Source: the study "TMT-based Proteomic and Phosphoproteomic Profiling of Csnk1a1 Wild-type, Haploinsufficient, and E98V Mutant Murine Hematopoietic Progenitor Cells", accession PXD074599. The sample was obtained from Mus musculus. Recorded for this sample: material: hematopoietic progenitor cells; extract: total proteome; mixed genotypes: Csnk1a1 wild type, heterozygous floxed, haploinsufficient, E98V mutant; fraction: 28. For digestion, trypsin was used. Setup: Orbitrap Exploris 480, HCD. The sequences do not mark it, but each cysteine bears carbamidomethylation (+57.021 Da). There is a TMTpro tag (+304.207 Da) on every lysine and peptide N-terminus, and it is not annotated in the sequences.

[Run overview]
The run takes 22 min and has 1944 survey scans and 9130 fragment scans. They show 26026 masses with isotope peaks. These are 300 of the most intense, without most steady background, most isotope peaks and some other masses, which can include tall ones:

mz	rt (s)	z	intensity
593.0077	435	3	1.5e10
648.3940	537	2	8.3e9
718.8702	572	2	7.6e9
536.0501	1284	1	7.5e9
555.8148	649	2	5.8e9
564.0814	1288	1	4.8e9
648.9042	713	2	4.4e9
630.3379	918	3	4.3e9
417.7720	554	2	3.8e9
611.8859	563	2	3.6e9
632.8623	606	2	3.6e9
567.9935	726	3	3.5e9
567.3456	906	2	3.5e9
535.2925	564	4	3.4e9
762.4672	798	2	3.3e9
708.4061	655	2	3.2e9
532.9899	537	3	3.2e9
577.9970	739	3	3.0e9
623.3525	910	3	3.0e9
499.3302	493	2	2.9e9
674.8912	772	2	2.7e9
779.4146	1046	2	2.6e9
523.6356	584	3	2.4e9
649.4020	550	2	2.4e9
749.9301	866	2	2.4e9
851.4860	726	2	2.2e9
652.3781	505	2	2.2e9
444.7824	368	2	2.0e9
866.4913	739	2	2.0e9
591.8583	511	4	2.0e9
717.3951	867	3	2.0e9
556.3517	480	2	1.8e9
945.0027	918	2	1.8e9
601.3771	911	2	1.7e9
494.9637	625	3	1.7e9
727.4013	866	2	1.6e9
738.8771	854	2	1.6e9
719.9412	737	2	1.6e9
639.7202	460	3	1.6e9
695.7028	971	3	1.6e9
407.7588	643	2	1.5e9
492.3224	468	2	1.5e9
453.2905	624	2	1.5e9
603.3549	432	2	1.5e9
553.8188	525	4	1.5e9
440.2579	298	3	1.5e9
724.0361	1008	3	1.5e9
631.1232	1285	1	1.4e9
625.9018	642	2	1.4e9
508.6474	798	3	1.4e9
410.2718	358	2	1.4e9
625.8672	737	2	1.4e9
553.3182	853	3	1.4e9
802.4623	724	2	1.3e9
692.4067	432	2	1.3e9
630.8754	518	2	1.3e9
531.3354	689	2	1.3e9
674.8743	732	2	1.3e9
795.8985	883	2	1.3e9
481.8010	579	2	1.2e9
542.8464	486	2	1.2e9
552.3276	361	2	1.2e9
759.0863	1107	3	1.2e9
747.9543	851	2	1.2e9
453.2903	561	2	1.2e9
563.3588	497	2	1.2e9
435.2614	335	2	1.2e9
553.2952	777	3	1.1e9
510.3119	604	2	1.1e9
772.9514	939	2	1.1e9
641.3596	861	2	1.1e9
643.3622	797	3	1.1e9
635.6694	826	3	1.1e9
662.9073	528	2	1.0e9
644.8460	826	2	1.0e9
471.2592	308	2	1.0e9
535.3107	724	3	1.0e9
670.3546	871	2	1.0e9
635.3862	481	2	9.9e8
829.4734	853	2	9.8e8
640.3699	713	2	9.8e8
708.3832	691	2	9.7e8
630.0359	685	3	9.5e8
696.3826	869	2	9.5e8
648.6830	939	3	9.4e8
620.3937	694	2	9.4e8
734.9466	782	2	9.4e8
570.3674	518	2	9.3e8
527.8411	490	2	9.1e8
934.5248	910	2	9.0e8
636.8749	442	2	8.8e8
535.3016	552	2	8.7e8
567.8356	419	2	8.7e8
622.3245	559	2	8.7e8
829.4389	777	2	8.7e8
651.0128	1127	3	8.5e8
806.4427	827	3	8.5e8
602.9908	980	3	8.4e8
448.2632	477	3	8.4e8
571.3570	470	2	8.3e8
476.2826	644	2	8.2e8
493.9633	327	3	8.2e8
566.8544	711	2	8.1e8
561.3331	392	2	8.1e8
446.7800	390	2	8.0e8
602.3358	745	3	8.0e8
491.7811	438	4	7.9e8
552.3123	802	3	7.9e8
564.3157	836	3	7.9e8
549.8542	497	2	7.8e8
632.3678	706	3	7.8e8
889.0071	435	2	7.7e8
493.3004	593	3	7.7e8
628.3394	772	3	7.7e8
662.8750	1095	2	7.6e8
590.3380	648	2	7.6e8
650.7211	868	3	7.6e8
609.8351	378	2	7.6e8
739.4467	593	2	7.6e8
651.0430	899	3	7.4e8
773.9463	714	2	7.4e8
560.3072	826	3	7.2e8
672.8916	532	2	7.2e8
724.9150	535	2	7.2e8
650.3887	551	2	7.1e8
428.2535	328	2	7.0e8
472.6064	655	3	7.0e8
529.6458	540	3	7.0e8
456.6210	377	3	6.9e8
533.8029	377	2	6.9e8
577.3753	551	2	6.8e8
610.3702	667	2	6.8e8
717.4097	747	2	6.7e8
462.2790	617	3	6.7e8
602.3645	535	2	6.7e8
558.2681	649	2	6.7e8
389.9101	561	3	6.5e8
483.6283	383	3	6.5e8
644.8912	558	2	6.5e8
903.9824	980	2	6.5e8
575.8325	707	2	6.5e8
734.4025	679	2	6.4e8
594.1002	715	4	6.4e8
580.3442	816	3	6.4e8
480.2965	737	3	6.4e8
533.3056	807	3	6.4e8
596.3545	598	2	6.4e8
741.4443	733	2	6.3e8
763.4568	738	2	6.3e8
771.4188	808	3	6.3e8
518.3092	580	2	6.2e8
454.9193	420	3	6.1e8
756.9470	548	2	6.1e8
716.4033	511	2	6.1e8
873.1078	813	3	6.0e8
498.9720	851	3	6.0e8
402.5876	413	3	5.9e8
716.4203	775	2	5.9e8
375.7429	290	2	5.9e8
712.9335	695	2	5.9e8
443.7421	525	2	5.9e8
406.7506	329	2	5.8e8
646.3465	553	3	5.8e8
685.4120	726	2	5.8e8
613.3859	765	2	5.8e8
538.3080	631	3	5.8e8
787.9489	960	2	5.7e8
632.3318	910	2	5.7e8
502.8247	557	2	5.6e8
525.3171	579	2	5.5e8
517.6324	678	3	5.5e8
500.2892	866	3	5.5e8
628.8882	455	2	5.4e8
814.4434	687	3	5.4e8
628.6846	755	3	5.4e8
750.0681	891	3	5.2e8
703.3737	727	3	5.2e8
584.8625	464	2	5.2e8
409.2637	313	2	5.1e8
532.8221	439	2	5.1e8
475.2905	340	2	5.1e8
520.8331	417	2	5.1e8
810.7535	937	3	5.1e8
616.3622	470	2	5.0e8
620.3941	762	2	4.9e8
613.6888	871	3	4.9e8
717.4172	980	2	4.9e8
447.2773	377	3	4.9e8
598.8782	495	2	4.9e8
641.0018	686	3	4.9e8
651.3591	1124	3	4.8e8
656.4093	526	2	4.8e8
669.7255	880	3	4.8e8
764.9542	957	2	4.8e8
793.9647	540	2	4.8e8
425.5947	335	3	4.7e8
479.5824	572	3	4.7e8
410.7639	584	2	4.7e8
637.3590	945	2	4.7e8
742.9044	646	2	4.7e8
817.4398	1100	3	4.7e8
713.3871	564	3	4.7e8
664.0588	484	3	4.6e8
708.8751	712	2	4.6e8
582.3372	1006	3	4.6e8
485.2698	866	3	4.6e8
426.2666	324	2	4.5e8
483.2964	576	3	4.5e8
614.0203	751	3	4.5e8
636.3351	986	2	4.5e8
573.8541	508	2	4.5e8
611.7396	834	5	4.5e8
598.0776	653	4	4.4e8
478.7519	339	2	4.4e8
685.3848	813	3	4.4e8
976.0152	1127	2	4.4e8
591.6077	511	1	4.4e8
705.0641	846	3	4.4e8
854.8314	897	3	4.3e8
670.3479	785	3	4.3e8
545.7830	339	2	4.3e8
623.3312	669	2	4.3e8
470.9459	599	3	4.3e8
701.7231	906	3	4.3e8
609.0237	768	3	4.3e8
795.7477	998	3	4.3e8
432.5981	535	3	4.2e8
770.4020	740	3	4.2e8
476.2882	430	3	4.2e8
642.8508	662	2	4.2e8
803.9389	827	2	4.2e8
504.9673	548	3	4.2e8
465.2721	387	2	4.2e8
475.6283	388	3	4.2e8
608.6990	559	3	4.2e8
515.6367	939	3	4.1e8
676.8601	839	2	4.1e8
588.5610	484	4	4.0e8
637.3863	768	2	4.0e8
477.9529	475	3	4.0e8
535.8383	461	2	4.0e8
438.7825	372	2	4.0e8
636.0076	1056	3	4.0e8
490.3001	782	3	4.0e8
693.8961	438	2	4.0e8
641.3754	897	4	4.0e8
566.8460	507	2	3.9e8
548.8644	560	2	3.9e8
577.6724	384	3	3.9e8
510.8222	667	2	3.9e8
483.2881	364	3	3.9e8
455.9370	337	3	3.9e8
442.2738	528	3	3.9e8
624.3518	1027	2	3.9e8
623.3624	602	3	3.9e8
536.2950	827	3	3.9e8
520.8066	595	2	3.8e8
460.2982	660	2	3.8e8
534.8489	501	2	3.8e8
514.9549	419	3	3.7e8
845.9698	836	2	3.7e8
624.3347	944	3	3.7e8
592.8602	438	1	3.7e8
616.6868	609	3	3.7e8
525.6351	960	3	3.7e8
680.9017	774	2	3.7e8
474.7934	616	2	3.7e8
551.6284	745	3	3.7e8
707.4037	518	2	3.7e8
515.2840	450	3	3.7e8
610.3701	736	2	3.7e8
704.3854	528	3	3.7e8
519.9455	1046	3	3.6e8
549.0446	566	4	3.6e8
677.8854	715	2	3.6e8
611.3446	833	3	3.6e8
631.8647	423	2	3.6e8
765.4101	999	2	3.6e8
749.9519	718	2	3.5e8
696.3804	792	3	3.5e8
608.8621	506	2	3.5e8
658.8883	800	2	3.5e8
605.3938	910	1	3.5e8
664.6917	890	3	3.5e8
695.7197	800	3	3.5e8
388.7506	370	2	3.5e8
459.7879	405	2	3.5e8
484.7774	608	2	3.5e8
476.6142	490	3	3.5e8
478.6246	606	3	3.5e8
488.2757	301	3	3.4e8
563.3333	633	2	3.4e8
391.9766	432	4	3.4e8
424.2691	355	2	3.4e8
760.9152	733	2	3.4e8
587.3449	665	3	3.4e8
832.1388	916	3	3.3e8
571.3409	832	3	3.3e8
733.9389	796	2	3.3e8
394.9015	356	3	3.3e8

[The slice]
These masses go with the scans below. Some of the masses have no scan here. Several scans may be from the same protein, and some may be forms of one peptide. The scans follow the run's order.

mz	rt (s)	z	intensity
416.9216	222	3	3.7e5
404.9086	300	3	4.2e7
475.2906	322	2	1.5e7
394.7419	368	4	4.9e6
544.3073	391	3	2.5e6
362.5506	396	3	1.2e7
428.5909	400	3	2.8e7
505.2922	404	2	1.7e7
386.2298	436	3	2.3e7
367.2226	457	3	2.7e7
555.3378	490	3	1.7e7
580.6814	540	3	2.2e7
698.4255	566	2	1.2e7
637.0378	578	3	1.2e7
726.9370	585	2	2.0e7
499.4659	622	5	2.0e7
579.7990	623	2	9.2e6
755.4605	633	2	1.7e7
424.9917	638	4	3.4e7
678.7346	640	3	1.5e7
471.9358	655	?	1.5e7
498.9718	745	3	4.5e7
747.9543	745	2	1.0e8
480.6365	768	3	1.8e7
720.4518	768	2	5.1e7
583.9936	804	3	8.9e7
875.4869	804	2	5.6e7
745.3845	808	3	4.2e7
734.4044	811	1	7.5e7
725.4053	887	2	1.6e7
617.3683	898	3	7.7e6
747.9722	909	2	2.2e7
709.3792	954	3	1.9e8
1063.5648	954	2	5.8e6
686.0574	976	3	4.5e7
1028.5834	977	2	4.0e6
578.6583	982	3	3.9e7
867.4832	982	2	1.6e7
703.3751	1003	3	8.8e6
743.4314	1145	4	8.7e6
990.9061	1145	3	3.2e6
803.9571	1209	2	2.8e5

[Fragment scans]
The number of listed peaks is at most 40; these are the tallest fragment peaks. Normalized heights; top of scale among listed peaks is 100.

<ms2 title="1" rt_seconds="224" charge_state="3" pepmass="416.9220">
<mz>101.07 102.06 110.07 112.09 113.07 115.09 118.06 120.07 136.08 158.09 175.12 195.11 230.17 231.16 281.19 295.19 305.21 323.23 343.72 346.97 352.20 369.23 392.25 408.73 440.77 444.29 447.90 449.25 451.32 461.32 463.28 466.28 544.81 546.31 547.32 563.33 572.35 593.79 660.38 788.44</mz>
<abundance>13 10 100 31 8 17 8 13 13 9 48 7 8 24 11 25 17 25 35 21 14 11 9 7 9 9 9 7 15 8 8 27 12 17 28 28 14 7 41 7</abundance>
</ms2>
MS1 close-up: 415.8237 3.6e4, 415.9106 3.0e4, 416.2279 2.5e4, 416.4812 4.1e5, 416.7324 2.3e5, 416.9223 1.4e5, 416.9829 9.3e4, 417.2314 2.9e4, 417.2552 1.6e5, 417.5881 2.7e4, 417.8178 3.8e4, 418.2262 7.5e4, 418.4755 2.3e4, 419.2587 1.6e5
Fragment matches:
mz,ion
175.12,y1
660.38,y6
343.72,b3^2
112.09,immonium R-NH3
563.33,y5
466.28,y4
295.19,b2^2
231.16,b1^2
305.21,whole tag
572.35,b2-NH3
352.20,y3-NH3
101.07,immonium Q
369.23,y3
158.09,y1-NH3
440.77,b5^2
392.25,b4^2
461.32,b1
195.11,int(PP)
449.25,y4-NH3
788.44,y7
Possible identities:
#1 RQPPPPPR: 0.99

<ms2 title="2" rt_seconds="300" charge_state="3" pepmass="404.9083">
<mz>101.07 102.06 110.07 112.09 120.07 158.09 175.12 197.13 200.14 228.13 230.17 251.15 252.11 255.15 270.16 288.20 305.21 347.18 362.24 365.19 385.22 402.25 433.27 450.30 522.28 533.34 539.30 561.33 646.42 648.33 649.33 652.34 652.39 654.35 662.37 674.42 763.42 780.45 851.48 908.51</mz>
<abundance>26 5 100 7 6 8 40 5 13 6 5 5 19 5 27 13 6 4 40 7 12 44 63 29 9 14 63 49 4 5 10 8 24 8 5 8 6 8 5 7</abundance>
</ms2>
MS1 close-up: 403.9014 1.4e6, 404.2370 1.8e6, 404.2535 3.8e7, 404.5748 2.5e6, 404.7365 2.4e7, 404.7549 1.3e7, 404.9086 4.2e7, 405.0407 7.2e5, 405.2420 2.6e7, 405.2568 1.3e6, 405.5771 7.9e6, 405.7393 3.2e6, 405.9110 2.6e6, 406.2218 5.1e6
Fragment matches:
mz,ion
110.07,immonium H
433.27,b2
539.30,y4
561.33,b3
402.25,y3
175.12,y1
362.24,b1
270.16,y4^2
101.07,immonium Q
652.39,y5
252.11,int(HN)
533.34,a3
200.14,int(NI-CO)
288.20,y2
385.22,y3-NH3
522.28,y4-NH3
674.42,b4
158.09,y1-NH3
780.45,y6
112.09,immonium R-NH3
365.19,int(IHN)
305.21,whole tag
763.42,y6-NH3
228.13,int(NI)
851.48,y7
251.15,int(IH)
646.42,a4
Possible identities:
#1 GAQIHNIR: 0.99

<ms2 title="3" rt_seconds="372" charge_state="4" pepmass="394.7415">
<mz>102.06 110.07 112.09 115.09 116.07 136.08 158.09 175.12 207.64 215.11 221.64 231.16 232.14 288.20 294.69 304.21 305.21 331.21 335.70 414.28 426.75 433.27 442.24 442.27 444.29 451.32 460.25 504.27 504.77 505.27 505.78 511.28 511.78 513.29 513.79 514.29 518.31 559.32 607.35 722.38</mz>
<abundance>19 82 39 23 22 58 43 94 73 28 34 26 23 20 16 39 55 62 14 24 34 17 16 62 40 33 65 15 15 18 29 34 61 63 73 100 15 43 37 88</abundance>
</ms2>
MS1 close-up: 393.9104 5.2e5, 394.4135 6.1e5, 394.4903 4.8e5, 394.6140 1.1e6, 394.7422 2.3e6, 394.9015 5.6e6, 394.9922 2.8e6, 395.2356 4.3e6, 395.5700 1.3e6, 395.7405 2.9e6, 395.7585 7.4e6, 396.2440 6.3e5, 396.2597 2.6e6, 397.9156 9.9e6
Fragment matches:
mz,ion
175.12,y1
110.07,immonium H
442.27,b1
305.21,whole tag
158.09,y1-NH3
112.09,immonium R-NH3
304.21,y2^2
221.64,b1^2
414.28,a1
102.06,immonium E
518.31,y6^2
335.70,b3^2
Possible identities:
#1 HVEAIDKR: 0.98

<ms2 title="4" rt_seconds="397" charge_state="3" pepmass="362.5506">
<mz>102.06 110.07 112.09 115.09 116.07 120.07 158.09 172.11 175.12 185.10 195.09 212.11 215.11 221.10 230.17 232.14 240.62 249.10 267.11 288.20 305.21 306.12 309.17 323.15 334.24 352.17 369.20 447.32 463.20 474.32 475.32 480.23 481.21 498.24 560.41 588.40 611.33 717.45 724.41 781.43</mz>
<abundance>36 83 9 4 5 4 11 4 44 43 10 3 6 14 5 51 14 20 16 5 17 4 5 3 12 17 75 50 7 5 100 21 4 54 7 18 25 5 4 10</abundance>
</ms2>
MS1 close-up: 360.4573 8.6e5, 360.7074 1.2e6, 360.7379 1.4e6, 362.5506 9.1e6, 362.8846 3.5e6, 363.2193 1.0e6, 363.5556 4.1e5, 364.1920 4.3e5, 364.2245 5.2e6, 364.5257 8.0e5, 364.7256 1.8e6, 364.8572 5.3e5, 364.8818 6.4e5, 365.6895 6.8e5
Fragment matches:
mz,ion
475.32,b2
110.07,immonium H
369.20,y3
498.24,y4
232.14,y2
447.32,a2
175.12,y1
185.10,y3^2
102.06,immonium E
611.33,y5
480.23,y4-H2O
249.10,int(EH-H2O)
588.40,b3
352.17,y3-NH3
305.21,whole tag
267.11,int(EH)
240.62,y4-H2O^2
334.24,a1
158.09,y1-NH3
195.09,int(HG)
112.09,immonium R-NH3
560.41,a3
215.11,y2-NH3
717.45,b4
724.41,y6
481.21,y4-NH3
Possible identities:
#1 GLLEHGR: 0.99

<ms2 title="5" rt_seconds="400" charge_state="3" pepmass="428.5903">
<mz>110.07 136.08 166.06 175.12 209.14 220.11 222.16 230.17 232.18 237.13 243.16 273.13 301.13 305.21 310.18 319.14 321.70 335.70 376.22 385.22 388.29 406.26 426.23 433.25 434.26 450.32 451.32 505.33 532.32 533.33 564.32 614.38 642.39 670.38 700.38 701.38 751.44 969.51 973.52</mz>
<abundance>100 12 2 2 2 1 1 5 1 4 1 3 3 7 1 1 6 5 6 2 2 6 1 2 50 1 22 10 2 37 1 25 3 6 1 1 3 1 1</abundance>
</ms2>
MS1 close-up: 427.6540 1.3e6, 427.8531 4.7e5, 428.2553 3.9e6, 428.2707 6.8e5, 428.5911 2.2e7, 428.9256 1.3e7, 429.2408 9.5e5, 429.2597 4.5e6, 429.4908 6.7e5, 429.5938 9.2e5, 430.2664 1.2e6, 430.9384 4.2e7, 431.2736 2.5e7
Fragment matches: none made
Possible identities: no confident match

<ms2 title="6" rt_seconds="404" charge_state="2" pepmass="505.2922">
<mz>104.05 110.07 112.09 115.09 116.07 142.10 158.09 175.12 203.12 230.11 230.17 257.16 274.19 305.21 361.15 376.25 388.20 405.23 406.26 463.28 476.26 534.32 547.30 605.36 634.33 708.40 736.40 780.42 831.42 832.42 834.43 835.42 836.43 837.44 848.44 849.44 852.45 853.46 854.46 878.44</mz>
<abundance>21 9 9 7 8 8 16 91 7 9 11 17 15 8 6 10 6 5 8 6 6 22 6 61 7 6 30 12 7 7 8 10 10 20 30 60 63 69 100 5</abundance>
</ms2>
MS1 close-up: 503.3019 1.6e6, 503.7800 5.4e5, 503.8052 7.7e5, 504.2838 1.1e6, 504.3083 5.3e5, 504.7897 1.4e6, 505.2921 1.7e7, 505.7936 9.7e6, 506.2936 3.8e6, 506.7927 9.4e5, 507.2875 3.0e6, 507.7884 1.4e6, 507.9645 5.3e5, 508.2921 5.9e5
Fragment matches:
mz,ion
175.12,y1
605.36,b4
736.40,b5
534.32,b3
104.05,immonium M
257.16,y2-NH3
158.09,y1-NH3
274.19,y2
376.25,b1
112.09,immonium R-NH3
230.11,int(SAA)
305.21,whole tag
634.33,y6
388.20,y3-NH3
547.30,y5
361.15,int(SAAM)
463.28,b2
708.40,a5
476.26,y4
405.23,y3
Possible identities:
#1 ASAAMVR: 0.99

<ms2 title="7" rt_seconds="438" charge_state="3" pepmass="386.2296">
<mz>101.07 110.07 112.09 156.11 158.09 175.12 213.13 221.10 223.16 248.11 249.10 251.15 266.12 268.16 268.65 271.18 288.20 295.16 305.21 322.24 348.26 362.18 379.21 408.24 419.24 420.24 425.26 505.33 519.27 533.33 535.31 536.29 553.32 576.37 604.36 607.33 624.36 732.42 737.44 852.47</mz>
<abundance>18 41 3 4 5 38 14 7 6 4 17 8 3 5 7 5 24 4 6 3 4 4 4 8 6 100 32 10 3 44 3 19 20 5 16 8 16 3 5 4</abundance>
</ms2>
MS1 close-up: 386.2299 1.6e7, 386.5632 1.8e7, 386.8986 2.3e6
Fragment matches:
mz,ion
420.24,b1
533.33,b2
110.07,immonium H
175.12,y1
425.26,y3
288.20,y2
553.32,y4
536.29,y4-NH3
101.07,immonium Q
624.36,y5
604.36,b3
213.13,y3^2
505.33,a2
408.24,y3-NH3
251.15,int(HL)
607.33,y5-NH3
268.65,y4-NH3^2
305.21,whole tag
223.16,int(HL-CO)
271.18,y2-NH3
576.37,a3
737.44,y6
158.09,y1-NH3
379.21,int(QHL)
732.42,b4
535.31,y4-H2O
112.09,immonium R-NH3
266.12,int(QH)
Possible identities:
#1 DLAQHLR: 0.99

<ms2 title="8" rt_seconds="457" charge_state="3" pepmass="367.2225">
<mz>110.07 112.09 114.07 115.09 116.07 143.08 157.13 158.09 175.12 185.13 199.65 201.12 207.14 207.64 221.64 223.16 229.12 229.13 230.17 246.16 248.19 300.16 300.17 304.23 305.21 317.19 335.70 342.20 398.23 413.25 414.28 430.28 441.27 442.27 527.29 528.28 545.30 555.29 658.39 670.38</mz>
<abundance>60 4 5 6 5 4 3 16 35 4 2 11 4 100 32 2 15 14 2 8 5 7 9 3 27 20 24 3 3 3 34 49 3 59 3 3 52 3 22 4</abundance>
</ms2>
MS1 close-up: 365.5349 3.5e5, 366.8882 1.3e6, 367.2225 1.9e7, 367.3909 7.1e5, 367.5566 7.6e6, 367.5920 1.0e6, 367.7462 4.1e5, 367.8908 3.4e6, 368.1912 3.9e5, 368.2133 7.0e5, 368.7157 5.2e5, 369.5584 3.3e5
Fragment matches:
mz,ion
110.07,immonium H
442.27,b1
545.30,y5
430.28,y4
175.12,y1
414.28,a1
221.64,b1^2
305.21,whole tag
335.70,b3^2
658.39,y6
317.19,y3
158.09,y1-NH3
229.12,int(LD)
229.13,y2-NH3
201.12,int(LD-CO)
300.17,y3-NH3
246.16,y2
300.16,int(DLA)
115.09,int(AA-CO)
185.13,int(LA)
143.08,int(AA)
112.09,immonium R-NH3
670.38,b3
528.28,y5-NH3
413.25,y4-NH3
342.20,int(LDL)
527.29,y5-H2O
157.13,int(LA-CO)
Possible identities:
#1 HLDLAAR: 0.99

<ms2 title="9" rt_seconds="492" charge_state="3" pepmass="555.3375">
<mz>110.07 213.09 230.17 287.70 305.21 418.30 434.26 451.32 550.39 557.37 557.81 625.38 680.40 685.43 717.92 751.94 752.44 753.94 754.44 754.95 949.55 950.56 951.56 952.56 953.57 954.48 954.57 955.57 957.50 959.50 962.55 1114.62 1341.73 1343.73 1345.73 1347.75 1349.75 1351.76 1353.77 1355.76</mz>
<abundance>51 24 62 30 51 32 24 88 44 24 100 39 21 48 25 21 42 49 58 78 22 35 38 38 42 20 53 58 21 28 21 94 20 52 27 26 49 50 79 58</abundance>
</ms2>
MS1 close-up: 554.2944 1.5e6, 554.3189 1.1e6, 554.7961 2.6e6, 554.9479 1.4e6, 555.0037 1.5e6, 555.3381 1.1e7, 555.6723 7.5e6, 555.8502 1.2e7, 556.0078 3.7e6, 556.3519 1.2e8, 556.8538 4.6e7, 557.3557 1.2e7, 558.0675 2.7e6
Fragment matches:
mz,ion
557.81,b7^2
1114.62,b7
451.32,y1
305.21,whole tag
685.43,b3-NH3
550.39,y2
418.30,b1
287.70,b2^2
557.37,b2-NH3
962.55,y6
Possible identities:
#1 IRQPEADVK: 0.99

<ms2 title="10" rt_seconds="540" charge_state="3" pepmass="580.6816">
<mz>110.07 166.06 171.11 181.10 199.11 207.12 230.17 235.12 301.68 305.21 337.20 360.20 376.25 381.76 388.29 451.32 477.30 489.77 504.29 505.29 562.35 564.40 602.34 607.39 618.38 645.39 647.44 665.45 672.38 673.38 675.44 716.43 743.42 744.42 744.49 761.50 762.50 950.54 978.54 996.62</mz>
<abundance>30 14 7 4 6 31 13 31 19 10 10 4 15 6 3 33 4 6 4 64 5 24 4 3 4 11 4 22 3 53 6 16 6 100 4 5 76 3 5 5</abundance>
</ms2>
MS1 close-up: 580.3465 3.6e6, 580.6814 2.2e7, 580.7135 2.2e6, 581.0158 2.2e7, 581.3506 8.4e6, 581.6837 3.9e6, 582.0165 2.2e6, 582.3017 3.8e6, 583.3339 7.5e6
Fragment matches:
mz,ion
744.42,b5
762.50,y4
505.29,b2
673.38,b4
451.32,y1
235.12,int(PH)
207.12,int(PH-CO)
110.07,immonium H
564.40,y2
665.45,y3
716.43,a5
376.25,b1
645.39,a4
305.21,whole tag
171.11,int(PT-CO)
199.11,int(PT)
381.76,y4^2
489.77,b7^2
996.62,y6
978.54,b7
744.49,y4-H2O
477.30,a2
602.34,b3
181.10,int(PT-H2O)
618.38,y9^2
647.44,y3-H2O
950.54,a7
Possible identities:
#1 AEPAAPHPTLK: 0.99

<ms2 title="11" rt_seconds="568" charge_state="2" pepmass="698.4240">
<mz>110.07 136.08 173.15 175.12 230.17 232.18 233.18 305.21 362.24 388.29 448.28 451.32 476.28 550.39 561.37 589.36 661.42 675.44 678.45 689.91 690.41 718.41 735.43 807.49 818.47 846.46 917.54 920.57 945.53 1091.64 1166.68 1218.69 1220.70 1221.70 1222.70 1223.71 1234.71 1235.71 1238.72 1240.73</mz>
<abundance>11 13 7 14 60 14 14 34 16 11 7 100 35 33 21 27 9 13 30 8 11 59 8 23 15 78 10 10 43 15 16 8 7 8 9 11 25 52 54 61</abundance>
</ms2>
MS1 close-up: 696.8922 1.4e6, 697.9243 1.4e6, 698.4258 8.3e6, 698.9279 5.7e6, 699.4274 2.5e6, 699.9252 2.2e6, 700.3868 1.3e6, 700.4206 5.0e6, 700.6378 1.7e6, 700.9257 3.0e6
Fragment matches:
mz,ion
451.32,y1
846.46,b5
718.41,b4
945.53,b6
476.28,b2
305.21,whole tag
550.39,y2
678.45,y3
589.36,b3
807.49,y4
561.37,a3
362.24,b1
818.47,a5
690.41,a4
920.57,y5
917.54,a6
661.42,y3-NH3
689.91,precursor-NH3^2
448.28,a2
Possible identities:
#1 GNLEQVK: 0.99

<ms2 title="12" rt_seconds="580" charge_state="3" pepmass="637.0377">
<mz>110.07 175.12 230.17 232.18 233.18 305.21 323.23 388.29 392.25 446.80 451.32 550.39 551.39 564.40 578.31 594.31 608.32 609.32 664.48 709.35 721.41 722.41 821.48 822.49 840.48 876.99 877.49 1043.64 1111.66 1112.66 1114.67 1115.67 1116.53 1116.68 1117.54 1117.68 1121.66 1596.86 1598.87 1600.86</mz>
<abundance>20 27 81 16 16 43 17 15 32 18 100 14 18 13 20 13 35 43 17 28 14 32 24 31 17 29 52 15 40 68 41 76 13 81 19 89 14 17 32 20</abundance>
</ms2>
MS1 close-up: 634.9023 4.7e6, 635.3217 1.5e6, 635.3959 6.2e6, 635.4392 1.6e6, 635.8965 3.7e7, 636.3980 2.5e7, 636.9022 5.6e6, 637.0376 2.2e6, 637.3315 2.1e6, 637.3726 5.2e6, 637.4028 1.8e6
Fragment matches:
mz,ion
451.32,y1
305.21,whole tag
722.41,y11-NH3^2
392.25,b1
446.80,y5^2
1121.66,y8
Possible identities:
#1 SGPELGGDATIRK: 0.85

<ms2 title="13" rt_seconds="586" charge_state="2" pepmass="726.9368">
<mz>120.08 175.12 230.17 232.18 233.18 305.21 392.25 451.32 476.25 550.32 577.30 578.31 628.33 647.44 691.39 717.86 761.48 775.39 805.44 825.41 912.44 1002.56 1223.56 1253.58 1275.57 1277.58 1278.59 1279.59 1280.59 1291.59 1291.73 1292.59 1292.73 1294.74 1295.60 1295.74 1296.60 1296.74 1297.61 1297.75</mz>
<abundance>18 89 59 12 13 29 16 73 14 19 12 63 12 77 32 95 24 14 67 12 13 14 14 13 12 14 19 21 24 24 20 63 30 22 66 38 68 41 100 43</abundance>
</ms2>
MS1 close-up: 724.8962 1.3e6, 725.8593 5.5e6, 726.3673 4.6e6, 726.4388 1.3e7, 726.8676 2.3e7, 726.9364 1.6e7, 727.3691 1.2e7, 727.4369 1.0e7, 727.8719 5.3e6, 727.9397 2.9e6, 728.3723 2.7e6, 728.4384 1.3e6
Fragment matches:
mz,ion
451.32,y1
305.21,whole tag
1002.56,b6
Possible identities:
#1 NARENIK: 0.30
#2 NGVGAGELK: 0.25
#3 SGEINPVK as its M+1 isotope: 0.15
More than one sequence is compatible with the scan.

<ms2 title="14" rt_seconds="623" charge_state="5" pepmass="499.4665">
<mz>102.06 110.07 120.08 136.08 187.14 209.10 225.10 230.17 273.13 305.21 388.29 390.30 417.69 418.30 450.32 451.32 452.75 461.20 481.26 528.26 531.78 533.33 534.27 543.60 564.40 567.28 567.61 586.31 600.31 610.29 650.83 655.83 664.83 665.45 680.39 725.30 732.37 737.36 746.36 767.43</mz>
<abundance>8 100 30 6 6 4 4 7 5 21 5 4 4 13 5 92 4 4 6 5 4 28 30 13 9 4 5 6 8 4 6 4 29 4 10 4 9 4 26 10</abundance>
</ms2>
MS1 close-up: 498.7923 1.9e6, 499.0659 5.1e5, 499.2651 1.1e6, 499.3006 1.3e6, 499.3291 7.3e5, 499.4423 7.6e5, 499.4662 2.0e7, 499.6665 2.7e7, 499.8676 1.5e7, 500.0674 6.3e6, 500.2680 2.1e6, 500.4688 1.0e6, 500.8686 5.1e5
Fragment matches:
mz,ion
110.07,immonium H
451.32,y1
120.08,immonium F
664.83,b9^2
533.33,b2
746.36,b10^2
305.21,whole tag
543.60,b11^3
418.30,b1
680.39,b3
767.43,b4
564.40,y2
102.06,immonium E
600.31,b8^2
481.26,b6^2
136.08,immonium Y
567.61,b12^3 13C
209.10,int(HA)
665.45,y3
531.78,b7^2
737.36,b10-H2O^2
225.10,int(SH)
655.83,b9-H2O^2
567.28,b12^3
610.29,b13^3
390.30,a1
452.75,b5^2
Possible identities:
#1 LN[Deamidated]FSHGTHEYHAETIK: 0.99

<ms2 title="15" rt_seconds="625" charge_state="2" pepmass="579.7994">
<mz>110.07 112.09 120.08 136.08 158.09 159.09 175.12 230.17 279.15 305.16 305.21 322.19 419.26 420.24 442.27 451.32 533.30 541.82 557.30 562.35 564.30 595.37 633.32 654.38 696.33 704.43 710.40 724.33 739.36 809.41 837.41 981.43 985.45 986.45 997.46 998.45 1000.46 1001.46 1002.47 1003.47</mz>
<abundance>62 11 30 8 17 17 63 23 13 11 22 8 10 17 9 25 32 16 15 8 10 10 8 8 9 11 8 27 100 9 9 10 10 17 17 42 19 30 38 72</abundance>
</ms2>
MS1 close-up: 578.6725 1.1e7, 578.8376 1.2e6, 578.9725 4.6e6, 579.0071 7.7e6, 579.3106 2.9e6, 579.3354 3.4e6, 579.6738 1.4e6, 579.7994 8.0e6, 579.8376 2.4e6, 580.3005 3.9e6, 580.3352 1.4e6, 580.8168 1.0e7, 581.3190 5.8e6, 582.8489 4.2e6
Fragment matches:
mz,ion
739.36,y6
175.12,y1
120.08,immonium F
724.33,b4
305.21,whole tag
420.24,b1
158.09,y1-NH3
305.16,y2-NH3
112.09,immonium R-NH3
564.30,b3
696.33,a4
837.41,b5
809.41,a5
322.19,y2
Possible identities:
#1 DGSCLFR: 0.98

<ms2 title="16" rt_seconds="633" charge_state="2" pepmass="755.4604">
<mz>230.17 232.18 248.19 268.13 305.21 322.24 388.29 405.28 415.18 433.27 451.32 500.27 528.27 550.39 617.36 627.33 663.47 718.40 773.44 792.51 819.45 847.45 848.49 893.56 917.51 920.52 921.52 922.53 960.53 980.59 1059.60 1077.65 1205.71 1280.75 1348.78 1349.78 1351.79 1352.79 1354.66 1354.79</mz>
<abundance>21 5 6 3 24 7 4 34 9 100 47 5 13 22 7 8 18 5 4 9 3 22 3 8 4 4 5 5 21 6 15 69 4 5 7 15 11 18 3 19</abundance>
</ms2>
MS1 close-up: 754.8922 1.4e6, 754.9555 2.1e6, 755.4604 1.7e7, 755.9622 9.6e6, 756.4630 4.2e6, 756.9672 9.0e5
Fragment matches:
mz,ion
433.27,b1
1077.65,y7
451.32,y1
405.28,a1
305.21,whole tag
847.45,b5
550.39,y2
960.53,b6
663.47,y3
1059.60,b7
528.27,int(PSTEL)
415.18,int(PSTE)
792.51,y4
893.56,y5
627.33,int(PSTELV)
617.36,b3
980.59,y6
718.40,b4
819.45,a5
Possible identities:
#1 QPSTELVK: 0.99

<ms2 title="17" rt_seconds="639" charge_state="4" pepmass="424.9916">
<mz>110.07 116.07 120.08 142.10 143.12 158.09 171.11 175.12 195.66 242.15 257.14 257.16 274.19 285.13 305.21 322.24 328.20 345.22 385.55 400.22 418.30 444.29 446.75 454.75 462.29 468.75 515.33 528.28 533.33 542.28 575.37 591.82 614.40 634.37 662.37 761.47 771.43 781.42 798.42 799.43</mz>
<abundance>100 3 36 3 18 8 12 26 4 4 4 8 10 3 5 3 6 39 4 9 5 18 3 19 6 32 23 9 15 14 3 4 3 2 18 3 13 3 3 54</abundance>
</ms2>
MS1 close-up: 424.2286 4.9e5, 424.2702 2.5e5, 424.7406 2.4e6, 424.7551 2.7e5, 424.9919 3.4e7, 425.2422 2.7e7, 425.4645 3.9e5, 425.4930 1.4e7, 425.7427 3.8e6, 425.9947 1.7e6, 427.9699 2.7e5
Fragment matches:
mz,ion
110.07,immonium H
799.43,b4
345.22,y3
120.08,immonium F
468.75,b5^2
175.12,y1
515.33,y5
143.12,int(VA-CO)
444.29,y4
662.37,b3
533.33,b2
542.28,b6^2
771.43,a4
171.11,int(VA)
274.19,y2
400.22,b4^2
158.09,y1-NH3
257.16,y2-NH3
328.20,y3-NH3
418.30,b1
305.21,whole tag
242.15,int(AVA)
257.14,int(HF-CO)
591.82,b7^2
761.47,y7
285.13,int(HF)
781.42,b4-H2O
614.40,y6
634.37,a3
Possible identities:
#1 IDEHHFVAVAVR: 0.99

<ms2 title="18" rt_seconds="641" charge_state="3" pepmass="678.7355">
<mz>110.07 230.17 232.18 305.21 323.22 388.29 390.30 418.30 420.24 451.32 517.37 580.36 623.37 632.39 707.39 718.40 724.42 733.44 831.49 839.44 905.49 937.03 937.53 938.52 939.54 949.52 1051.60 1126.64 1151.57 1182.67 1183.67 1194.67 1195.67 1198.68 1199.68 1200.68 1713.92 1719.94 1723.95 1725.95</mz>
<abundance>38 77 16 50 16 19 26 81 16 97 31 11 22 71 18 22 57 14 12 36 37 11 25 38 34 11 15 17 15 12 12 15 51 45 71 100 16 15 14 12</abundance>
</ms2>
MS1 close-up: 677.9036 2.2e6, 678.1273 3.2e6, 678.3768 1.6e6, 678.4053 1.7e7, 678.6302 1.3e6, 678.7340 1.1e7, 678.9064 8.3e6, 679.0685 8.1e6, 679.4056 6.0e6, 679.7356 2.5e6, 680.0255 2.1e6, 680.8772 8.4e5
Fragment matches:
mz,ion
451.32,y1
305.21,whole tag
707.39,b4
420.24,b1
1151.57,b8
949.52,b6
Possible identities:
#1 DSSLLESDKK: 0.90

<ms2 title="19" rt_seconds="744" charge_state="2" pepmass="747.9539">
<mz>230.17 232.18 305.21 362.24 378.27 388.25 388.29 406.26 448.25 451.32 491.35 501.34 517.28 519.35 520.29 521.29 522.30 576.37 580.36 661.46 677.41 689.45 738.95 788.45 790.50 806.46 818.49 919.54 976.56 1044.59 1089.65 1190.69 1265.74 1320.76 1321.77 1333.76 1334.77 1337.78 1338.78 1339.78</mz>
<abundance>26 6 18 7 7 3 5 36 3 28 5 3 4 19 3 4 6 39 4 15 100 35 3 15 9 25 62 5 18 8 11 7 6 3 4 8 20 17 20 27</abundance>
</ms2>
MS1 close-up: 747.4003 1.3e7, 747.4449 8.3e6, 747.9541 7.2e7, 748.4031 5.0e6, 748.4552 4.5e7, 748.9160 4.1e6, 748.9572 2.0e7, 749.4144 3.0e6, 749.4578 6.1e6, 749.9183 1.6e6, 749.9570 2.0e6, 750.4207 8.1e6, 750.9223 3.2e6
Fragment matches:
mz,ion
677.41,y3
818.49,b5
576.37,b3
406.26,b1
689.45,b4
451.32,y1
806.46,y4
519.35,b2
305.21,whole tag
976.56,y6
661.46,a4
788.45,y4-H2O
1089.65,y7
790.50,a5
1044.59,b7
378.27,a1
491.35,a2
919.54,y5
580.36,y2
738.95,precursor-H2O^2
501.34,b2-H2O
Possible identities:
#1 TLGIEPEK: 0.99

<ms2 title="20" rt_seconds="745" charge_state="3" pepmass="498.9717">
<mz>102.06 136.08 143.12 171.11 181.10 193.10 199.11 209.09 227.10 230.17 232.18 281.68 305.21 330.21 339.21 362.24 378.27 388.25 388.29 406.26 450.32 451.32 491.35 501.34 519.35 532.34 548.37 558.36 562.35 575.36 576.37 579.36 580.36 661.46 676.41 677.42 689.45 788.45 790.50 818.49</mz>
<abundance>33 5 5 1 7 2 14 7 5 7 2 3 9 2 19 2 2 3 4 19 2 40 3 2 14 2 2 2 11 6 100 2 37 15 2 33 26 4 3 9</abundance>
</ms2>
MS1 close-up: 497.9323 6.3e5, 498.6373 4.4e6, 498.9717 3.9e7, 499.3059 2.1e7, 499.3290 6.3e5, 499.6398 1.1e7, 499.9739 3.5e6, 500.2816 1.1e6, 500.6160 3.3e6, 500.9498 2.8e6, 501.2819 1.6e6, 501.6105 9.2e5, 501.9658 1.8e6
Same neutral mass as scan 19, at another charge and at about the same time. Recurring here: that scan's b1, b2, b3, b4, b5, y1, y2 and y3.
Fragment matches:
mz,ion
576.37,b3
451.32,y1
580.36,y2
102.06,immonium E
677.42,y3
689.45,b4
339.21,y3^2
406.26,b1
661.46,a4
519.35,b2
199.11,int(EP-CO)
562.35,y2-H2O
305.21,whole tag
818.49,b5
209.09,int(EP-H2O)
227.10,int(EP)
143.12,int(LG-CO)
788.45,y4-H2O
790.50,a5
491.35,a2
281.68,y2-H2O^2
501.34,b2-H2O
558.36,b3-H2O
548.37,a3
378.27,a1
330.21,y3-H2O^2
171.11,int(LG)
Possible identities:
#1 TLGIEPEK: 0.99

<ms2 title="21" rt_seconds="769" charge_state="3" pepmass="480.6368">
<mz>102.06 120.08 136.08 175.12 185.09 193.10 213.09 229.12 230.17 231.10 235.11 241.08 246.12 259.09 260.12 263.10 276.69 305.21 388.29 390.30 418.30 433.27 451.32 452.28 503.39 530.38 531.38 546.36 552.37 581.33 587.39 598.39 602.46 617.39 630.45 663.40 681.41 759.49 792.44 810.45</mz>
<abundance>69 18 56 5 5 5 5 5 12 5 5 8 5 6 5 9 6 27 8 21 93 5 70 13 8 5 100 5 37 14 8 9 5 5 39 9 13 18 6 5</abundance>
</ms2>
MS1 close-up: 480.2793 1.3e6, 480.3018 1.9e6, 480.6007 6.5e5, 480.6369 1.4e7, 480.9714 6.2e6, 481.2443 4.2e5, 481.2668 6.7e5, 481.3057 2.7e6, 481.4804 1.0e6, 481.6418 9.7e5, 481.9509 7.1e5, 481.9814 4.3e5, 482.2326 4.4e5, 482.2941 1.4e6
Fragment matches:
mz,ion
531.38,b2
418.30,b1
451.32,y1
102.06,immonium E
630.45,b3
552.37,y2
305.21,whole tag
390.30,a1
759.49,b4
681.41,y3
663.40,y3-H2O
241.08,int(EE-H2O)
503.39,a2
792.44,y4-H2O
276.69,y2^2
259.09,int(EE)
213.09,int(ET-H2O)
810.45,y4
231.10,int(ET)
229.12,int(VE)
602.46,a3
Possible identities:
#1 IIVEETK: 0.99

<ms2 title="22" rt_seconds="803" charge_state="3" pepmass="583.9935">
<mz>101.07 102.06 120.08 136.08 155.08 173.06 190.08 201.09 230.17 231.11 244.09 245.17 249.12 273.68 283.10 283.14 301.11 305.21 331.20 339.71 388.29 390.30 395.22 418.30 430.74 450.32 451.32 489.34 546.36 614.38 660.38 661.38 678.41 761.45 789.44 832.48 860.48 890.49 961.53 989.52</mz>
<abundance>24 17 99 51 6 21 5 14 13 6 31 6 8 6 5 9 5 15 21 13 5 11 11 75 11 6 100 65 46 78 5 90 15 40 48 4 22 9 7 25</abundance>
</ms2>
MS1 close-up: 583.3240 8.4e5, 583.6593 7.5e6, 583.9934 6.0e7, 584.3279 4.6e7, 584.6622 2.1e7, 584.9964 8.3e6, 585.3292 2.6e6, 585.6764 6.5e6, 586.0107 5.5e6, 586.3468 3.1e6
Fragment matches:
mz,ion
451.32,y1
120.08,immonium F
661.38,b4
614.38,y2
418.30,b1
489.34,b2
136.08,immonium Y
789.44,b5
546.36,b3
761.45,y3
244.09,int(DQ)
989.52,b7
101.07,immonium Q
860.48,b6
173.06,int(GD)
102.06,immonium E
305.21,whole tag
201.09,int(AE)
390.30,a1
890.49,y4
961.53,y5
301.11,int(GDQ)
832.48,a6
Possible identities:
#1 LAGDQAEFYK: 0.99

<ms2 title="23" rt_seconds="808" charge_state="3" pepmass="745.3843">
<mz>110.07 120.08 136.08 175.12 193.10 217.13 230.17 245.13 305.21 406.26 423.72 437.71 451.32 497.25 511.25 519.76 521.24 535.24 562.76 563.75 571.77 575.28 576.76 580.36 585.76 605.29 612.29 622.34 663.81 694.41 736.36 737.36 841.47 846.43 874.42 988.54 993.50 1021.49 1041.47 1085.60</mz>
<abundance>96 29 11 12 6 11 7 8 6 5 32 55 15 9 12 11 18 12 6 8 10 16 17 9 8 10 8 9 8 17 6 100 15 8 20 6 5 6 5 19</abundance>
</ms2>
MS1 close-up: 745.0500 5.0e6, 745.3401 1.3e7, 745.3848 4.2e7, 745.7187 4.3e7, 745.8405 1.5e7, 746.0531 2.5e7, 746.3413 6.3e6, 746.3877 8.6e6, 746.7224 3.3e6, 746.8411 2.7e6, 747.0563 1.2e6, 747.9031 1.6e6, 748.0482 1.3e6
Fragment matches:
mz,ion
737.36,b4
110.07,immonium H
437.71,b5^2
120.08,immonium F
874.42,b5
1085.60,y6
694.41,y3
575.28,b7^2
451.32,y1
841.47,y4
511.25,b6^2
217.13,int(PF-CO)
622.34,b3
580.36,y2
846.43,a5
245.13,int(PF)
305.21,whole tag
988.54,y5
1021.49,b6
993.50,a6
406.26,b1
Possible identities:
#1 TSEDHFQPFFNEK: 0.99

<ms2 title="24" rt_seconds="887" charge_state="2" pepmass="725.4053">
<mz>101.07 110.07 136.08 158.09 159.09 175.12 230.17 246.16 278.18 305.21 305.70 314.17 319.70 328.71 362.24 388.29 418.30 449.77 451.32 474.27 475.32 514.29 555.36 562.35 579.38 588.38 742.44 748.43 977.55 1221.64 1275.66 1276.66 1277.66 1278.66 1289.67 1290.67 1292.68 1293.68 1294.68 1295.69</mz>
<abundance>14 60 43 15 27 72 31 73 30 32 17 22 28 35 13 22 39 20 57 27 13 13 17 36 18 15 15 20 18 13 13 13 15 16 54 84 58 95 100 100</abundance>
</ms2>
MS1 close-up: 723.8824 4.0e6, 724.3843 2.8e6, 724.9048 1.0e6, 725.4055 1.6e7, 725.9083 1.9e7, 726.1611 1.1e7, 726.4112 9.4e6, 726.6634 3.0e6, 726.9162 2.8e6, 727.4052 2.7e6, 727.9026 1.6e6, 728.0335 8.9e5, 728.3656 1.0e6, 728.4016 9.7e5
Fragment matches:
mz,ion
246.16,y2
175.12,y1
562.35,b3
305.21,whole tag
474.27,y4
159.09,immonium W
748.43,b4
158.09,y1-NH3
362.24,b1
475.32,b2
Possible identities:
#1 GISWVEVEAR: 0.99

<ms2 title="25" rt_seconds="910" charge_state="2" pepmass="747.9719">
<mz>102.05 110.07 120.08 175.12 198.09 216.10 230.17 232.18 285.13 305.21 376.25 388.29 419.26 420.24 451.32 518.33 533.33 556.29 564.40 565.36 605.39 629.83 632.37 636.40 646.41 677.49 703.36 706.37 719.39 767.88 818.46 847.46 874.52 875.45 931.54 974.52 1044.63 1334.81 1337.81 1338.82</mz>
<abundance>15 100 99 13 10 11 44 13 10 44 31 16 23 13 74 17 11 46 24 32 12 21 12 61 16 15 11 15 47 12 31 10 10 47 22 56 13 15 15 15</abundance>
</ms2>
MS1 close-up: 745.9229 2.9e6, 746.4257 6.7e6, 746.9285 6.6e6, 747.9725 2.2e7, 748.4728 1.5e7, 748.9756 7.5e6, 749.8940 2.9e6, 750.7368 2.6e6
Fragment matches:
mz,ion
451.32,y1
719.39,b4
305.21,whole tag
818.46,b5
376.25,b1
564.40,y2
931.54,b6
102.05,immonium E
677.49,y3
1044.63,b7
Possible identities:
#1 AVEDVILK: 0.40
#2 PTSEVLLK: 0.40
More than one sequence is compatible with the scan.

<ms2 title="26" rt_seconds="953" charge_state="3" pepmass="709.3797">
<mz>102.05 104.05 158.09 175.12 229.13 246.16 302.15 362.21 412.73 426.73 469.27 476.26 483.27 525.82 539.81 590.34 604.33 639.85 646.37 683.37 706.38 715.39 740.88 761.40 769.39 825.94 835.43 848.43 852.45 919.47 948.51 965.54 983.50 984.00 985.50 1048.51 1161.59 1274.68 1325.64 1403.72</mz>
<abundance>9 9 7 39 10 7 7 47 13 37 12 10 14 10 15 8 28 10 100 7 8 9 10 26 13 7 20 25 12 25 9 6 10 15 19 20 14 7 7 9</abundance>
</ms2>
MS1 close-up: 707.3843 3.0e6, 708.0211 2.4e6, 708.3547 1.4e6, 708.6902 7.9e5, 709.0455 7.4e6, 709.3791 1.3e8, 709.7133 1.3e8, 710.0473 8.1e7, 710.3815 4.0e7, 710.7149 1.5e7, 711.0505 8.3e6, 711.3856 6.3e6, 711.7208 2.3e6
Fragment matches:
mz,ion
646.37,y6
362.21,b3^2
175.12,y1
426.73,b4^2
604.33,b7^2
761.40,y7
848.43,y8
919.47,y9
1048.51,y10
835.43,b4-NH3
539.81,b6^2
1161.59,y11
483.27,b5^2
769.39,b11^2
852.45,b4
476.26,y4
639.85,b8^2
740.88,b10^2
229.13,y2-NH3
948.51,b5-NH3
1403.72,y13
102.05,immonium E
104.05,immonium M
706.38,b3-NH3
683.37,b9^2
246.16,y2
825.94,b12^2
302.15,int(GIM)
158.09,y1-NH3
1274.68,y12
965.54,b5
Possible identities:
#1 RFDEILEASDGIMVAR: 0.99

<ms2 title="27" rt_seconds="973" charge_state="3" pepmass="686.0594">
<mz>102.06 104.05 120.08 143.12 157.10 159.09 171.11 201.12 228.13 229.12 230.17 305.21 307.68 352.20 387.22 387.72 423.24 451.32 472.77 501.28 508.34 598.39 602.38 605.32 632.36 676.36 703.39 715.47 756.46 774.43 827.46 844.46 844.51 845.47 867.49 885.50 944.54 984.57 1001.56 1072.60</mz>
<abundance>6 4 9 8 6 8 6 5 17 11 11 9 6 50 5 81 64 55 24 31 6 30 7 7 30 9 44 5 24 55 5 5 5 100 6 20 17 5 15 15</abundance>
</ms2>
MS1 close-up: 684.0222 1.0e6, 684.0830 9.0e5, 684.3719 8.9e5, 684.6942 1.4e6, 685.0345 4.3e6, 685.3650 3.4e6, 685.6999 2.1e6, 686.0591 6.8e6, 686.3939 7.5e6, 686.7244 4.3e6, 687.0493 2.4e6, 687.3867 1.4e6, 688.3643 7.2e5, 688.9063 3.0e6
Fragment matches:
mz,ion
845.47,b6
451.32,y1
774.43,b5
703.39,b4
598.39,y2
632.36,b3
756.46,y4
885.50,y5
944.54,b7
228.13,int(AVG)
1072.60,b9
1001.56,b8
229.12,int(VE)
305.21,whole tag
120.08,immonium F
143.12,int(AV-CO)
102.06,immonium E
171.11,int(AV)
867.49,y5-H2O
157.10,int(VG)
827.46,b6-H2O
201.12,int(VE-CO)
984.57,y6
Possible identities:
#1 PTEAAAVGAVEASFK: 0.99

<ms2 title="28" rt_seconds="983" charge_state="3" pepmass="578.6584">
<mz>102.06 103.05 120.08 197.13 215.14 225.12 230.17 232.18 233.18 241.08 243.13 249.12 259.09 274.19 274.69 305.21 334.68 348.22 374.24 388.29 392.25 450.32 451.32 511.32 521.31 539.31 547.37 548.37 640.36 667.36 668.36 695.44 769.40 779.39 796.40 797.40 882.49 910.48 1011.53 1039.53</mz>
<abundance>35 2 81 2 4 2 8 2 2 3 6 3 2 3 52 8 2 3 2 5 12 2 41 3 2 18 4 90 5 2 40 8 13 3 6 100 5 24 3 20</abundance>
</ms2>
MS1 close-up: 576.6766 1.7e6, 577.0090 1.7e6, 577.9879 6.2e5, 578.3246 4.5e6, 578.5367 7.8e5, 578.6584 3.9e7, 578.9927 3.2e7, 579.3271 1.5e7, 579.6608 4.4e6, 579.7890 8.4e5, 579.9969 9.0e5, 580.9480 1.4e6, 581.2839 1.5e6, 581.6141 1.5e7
Fragment matches:
mz,ion
797.40,b4
548.37,y2
120.08,immonium F
274.69,y2^2
451.32,y1
668.36,b3
102.06,immonium E
910.48,b5
1039.53,b6
539.31,b2
769.40,a4
392.25,b1
305.21,whole tag
695.44,y3
243.13,int(EL)
882.49,a5
640.36,a3
215.14,int(EL-CO)
511.32,a2
779.39,b4-H2O
1011.53,a6
241.08,int(EE-H2O)
348.22,y3^2
521.31,b2-H2O
259.09,int(EE)
225.12,int(EL-H2O)
Possible identities:
#1 SFEELEFPK: 0.99

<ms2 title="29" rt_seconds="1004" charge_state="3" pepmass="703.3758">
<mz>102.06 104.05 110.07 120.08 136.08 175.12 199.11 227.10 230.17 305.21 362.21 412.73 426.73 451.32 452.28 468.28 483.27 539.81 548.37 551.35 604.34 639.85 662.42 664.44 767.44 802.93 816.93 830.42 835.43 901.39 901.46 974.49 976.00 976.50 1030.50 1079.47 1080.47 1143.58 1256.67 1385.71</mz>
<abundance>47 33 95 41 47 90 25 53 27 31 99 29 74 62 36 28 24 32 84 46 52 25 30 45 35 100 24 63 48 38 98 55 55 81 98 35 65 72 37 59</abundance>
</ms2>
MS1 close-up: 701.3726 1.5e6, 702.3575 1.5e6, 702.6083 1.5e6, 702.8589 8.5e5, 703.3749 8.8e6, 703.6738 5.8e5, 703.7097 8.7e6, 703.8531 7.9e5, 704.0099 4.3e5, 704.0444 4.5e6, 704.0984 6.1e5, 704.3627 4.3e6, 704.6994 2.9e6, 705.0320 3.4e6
Against scan 26, this peptide measures about 18.01 Da lighter. Recurring here: that scan's b3^2, b4^2, b5^2, b6^2, b7^2, b8^2 and y1. Moved by the same mass, divided by the ion's charge: that scan's b12^2 to 816.93, y8 to 830.42, y9 to 901.46, y10 to 1030.50, y11 to 1143.58.
Fragment matches:
mz,ion
362.21,b3^2
901.46,y9
1030.50,y10
175.12,y1
426.73,b4^2
1143.58,y11
830.42,y8
1385.71,y13
604.34,b7^2
835.43,b4-NH3
102.06,immonium E
120.08,immonium F
1256.67,y12
104.05,immonium M
539.81,b6^2
305.21,whole tag
639.85,b8^2
816.93,b12^2
483.27,b5^2
Possible identities:
#1 RFDEILEASD[Dehydrated]GIMVAR: 0.65
#2 RFDEILEAS[Dehydrated]DGIMVAR: 0.20
The doubt is over which residue is modified.

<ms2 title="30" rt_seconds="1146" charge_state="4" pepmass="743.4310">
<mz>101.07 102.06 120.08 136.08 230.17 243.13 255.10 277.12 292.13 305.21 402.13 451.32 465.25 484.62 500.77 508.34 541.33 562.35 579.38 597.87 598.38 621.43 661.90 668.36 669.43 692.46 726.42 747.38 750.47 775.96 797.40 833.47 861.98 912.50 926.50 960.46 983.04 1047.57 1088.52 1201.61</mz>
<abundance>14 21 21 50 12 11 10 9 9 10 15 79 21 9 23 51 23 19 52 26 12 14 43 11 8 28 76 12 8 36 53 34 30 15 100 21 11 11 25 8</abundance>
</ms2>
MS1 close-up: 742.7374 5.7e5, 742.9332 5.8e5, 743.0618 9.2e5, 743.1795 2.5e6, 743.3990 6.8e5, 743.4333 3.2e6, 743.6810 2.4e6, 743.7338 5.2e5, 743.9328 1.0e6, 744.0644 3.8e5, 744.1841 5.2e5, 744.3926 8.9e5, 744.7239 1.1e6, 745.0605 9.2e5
Fragment matches:
mz,ion
926.50,b11^2
451.32,y1
726.42,b7^2
579.38,y2
661.90,b6^2
775.96,b8^2
833.47,b9^2
861.98,b10^2
692.46,y3
597.87,b5^2
541.33,b4^2
102.06,immonium E
562.35,y2-NH3
101.07,immonium Q
1047.57,b13^2
983.04,b12^2
243.13,int(EI)
305.21,whole tag
Possible identities:
#1 KTENLQEVDGEIEALLQK as its M+1 isotope: 0.99

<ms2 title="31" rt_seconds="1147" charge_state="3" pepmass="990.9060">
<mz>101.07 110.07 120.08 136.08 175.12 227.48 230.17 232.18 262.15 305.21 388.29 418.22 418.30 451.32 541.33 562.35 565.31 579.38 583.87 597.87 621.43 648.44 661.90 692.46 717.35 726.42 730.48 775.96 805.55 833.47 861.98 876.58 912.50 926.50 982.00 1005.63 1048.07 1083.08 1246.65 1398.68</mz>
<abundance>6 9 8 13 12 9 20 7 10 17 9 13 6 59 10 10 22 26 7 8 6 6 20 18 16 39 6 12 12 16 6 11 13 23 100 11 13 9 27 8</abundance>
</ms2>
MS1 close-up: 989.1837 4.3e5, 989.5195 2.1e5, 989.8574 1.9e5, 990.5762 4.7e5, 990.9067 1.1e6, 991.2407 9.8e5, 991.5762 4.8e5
Fragment matches:
mz,ion
451.32,y1
726.42,b7^2
579.38,y2
926.50,b11^2
661.90,b6^2
692.46,y3
305.21,whole tag
833.47,b9^2
775.96,b8^2
805.55,y4
876.58,y5
1005.63,y6
541.33,b4^2
562.35,y2-NH3
1083.08,b14^2
597.87,b5^2
101.07,immonium Q
861.98,b10^2
Possible identities:
#1 KTENLQEVDGEIEALLQK as its M+1 isotope: 0.99

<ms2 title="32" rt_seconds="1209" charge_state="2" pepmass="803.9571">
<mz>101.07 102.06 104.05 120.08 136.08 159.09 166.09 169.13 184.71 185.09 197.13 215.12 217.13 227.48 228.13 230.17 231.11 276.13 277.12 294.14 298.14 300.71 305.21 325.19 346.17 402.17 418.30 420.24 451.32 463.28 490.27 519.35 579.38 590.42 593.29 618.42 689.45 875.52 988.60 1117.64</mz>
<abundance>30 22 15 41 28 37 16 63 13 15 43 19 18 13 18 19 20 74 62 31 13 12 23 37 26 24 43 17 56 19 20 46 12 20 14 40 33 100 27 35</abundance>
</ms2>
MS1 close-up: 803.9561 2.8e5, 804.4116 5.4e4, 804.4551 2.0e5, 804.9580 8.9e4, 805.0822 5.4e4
Fragment matches:
mz,ion
875.52,b6
276.13,y2-H2O
169.13,int(PV-CO)
277.12,y2-NH3
519.35,b2
197.13,int(PV)
418.30,b1
120.08,immonium F
618.42,b3
325.19,int(PVQ)
1117.64,b8
689.45,b4
294.14,y2
101.07,immonium Q
988.60,b7
305.21,whole tag
102.06,immonium E
490.27,y4
590.42,a3
228.13,int(VQ)
166.09,y1
Possible identities:
#1 LTVADALEPVQF: 0.99

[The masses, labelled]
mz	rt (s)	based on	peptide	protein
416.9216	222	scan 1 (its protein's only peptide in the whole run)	RQPPPPPR	Srcap (rests on one peptide)
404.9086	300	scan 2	GAQIHNIR	Gatad2a
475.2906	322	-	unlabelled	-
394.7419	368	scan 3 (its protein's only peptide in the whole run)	HVEAIDKR	Lrrc1 (rests on one peptide)
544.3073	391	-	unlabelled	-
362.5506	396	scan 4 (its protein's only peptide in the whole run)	GLLEHGR	Ncor2 (rests on one peptide)
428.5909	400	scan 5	unlabelled	-
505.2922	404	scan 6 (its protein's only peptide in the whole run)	ASAAMVR	Heatr5b (rests on one peptide)
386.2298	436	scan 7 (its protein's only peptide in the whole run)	DLAQHLR	Znf414 (rests on one peptide)
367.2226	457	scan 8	HLDLAAR	Oxa1l
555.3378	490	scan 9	IRQPEADVK	Ltn1
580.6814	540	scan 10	AEPAAPHPTLK	Gatad2a
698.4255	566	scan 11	GNLEQVK	Phkb
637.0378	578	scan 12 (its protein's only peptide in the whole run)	SGPELGGDATIRK	Ankh (rests on one peptide)
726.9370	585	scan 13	NARENIK (only a guess)	-
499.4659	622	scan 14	LN[Deamidated]FSHGTHEYHAETIK	Pkm
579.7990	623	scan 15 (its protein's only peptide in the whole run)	DGSCLFR	Otud4 (rests on one peptide)
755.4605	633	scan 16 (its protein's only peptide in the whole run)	QPSTELVK	Ddx10 (rests on one peptide)
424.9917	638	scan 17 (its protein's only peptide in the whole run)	IDEHHFVAVAVR	Aasdhppt (rests on one peptide)
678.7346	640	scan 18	DSSLLESDKK	Nvl
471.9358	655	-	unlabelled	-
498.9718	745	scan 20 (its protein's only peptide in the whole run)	TLGIEPEK	Thumpd1 (rests on one peptide)
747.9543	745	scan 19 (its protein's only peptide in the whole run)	TLGIEPEK	Thumpd1 (rests on one peptide)
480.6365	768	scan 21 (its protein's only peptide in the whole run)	IIVEETK	Arhgef7 (rests on one peptide)
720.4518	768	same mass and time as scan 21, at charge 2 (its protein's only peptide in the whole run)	IIVEETK	Arhgef7 (rests on one peptide)
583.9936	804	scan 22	LAGDQAEFYK	Oxa1l
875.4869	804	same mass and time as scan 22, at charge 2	LAGDQAEFYK	Oxa1l
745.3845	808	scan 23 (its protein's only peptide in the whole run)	TSEDHFQPFFNEK	F2 of Bos taurus, a contaminant (rests on one peptide)
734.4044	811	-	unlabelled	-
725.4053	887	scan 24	GISWVEVEAR	Ttf1
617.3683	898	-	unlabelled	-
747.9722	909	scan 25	AVEDVILK (only a guess)	Ttf1, if the peptide is right
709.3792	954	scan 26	RFDEILEASDGIMVAR	Pkm
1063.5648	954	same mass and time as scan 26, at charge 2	RFDEILEASDGIMVAR	Pkm
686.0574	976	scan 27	PTEAAAVGAVEASFK	Pkm
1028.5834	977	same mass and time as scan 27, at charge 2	PTEAAAVGAVEASFK	Pkm
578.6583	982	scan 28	SFEELEFPK	Phkb
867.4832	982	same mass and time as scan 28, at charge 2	SFEELEFPK	Phkb
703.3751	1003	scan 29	RFDEILEASD[Dehydrated]GIMVAR (site uncertain)	Pkm
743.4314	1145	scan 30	KTENLQEVDGEIEALLQK as its M+1 isotope	Nvl
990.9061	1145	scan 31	KTENLQEVDGEIEALLQK as its M+1 isotope	Nvl
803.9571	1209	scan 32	LTVADALEPVQF	Prkar1b (or a close relative)

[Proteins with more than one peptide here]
- Scans 2 and 10: 2 peptides of Transcriptional repressor p66 alpha (Gatad2a, Q8CHY6). These scans cover residues 246-253 and 486-496 of its 629 residues.
- Scans 8 and 22: 2 peptides of Mitochondrial inner membrane protein OXA1L (Oxa1l, Q8BGA9). These scans cover residues 183-192 and 383-389 of its 433 residues.
- Scans 11 and 28: 2 peptides of Phosphorylase b kinase regulatory subunit beta (Phkb, Q7TSH2). These scans cover residues 372-378 and 676-684 of its 1085 residues.
- Scans 14, 26, 27 and 29: 3 peptides of Pyruvate kinase PKM (Pkm, P52480). These scans cover residues 74-89, 279-294 and 408-422 of its 531 residues.
- Scans 18, 30 and 31: 2 peptides of Nuclear valosin-containing protein-like (Nvl, Q9DBY8). These scans cover residues 208-217 and 230-247 of its 855 residues.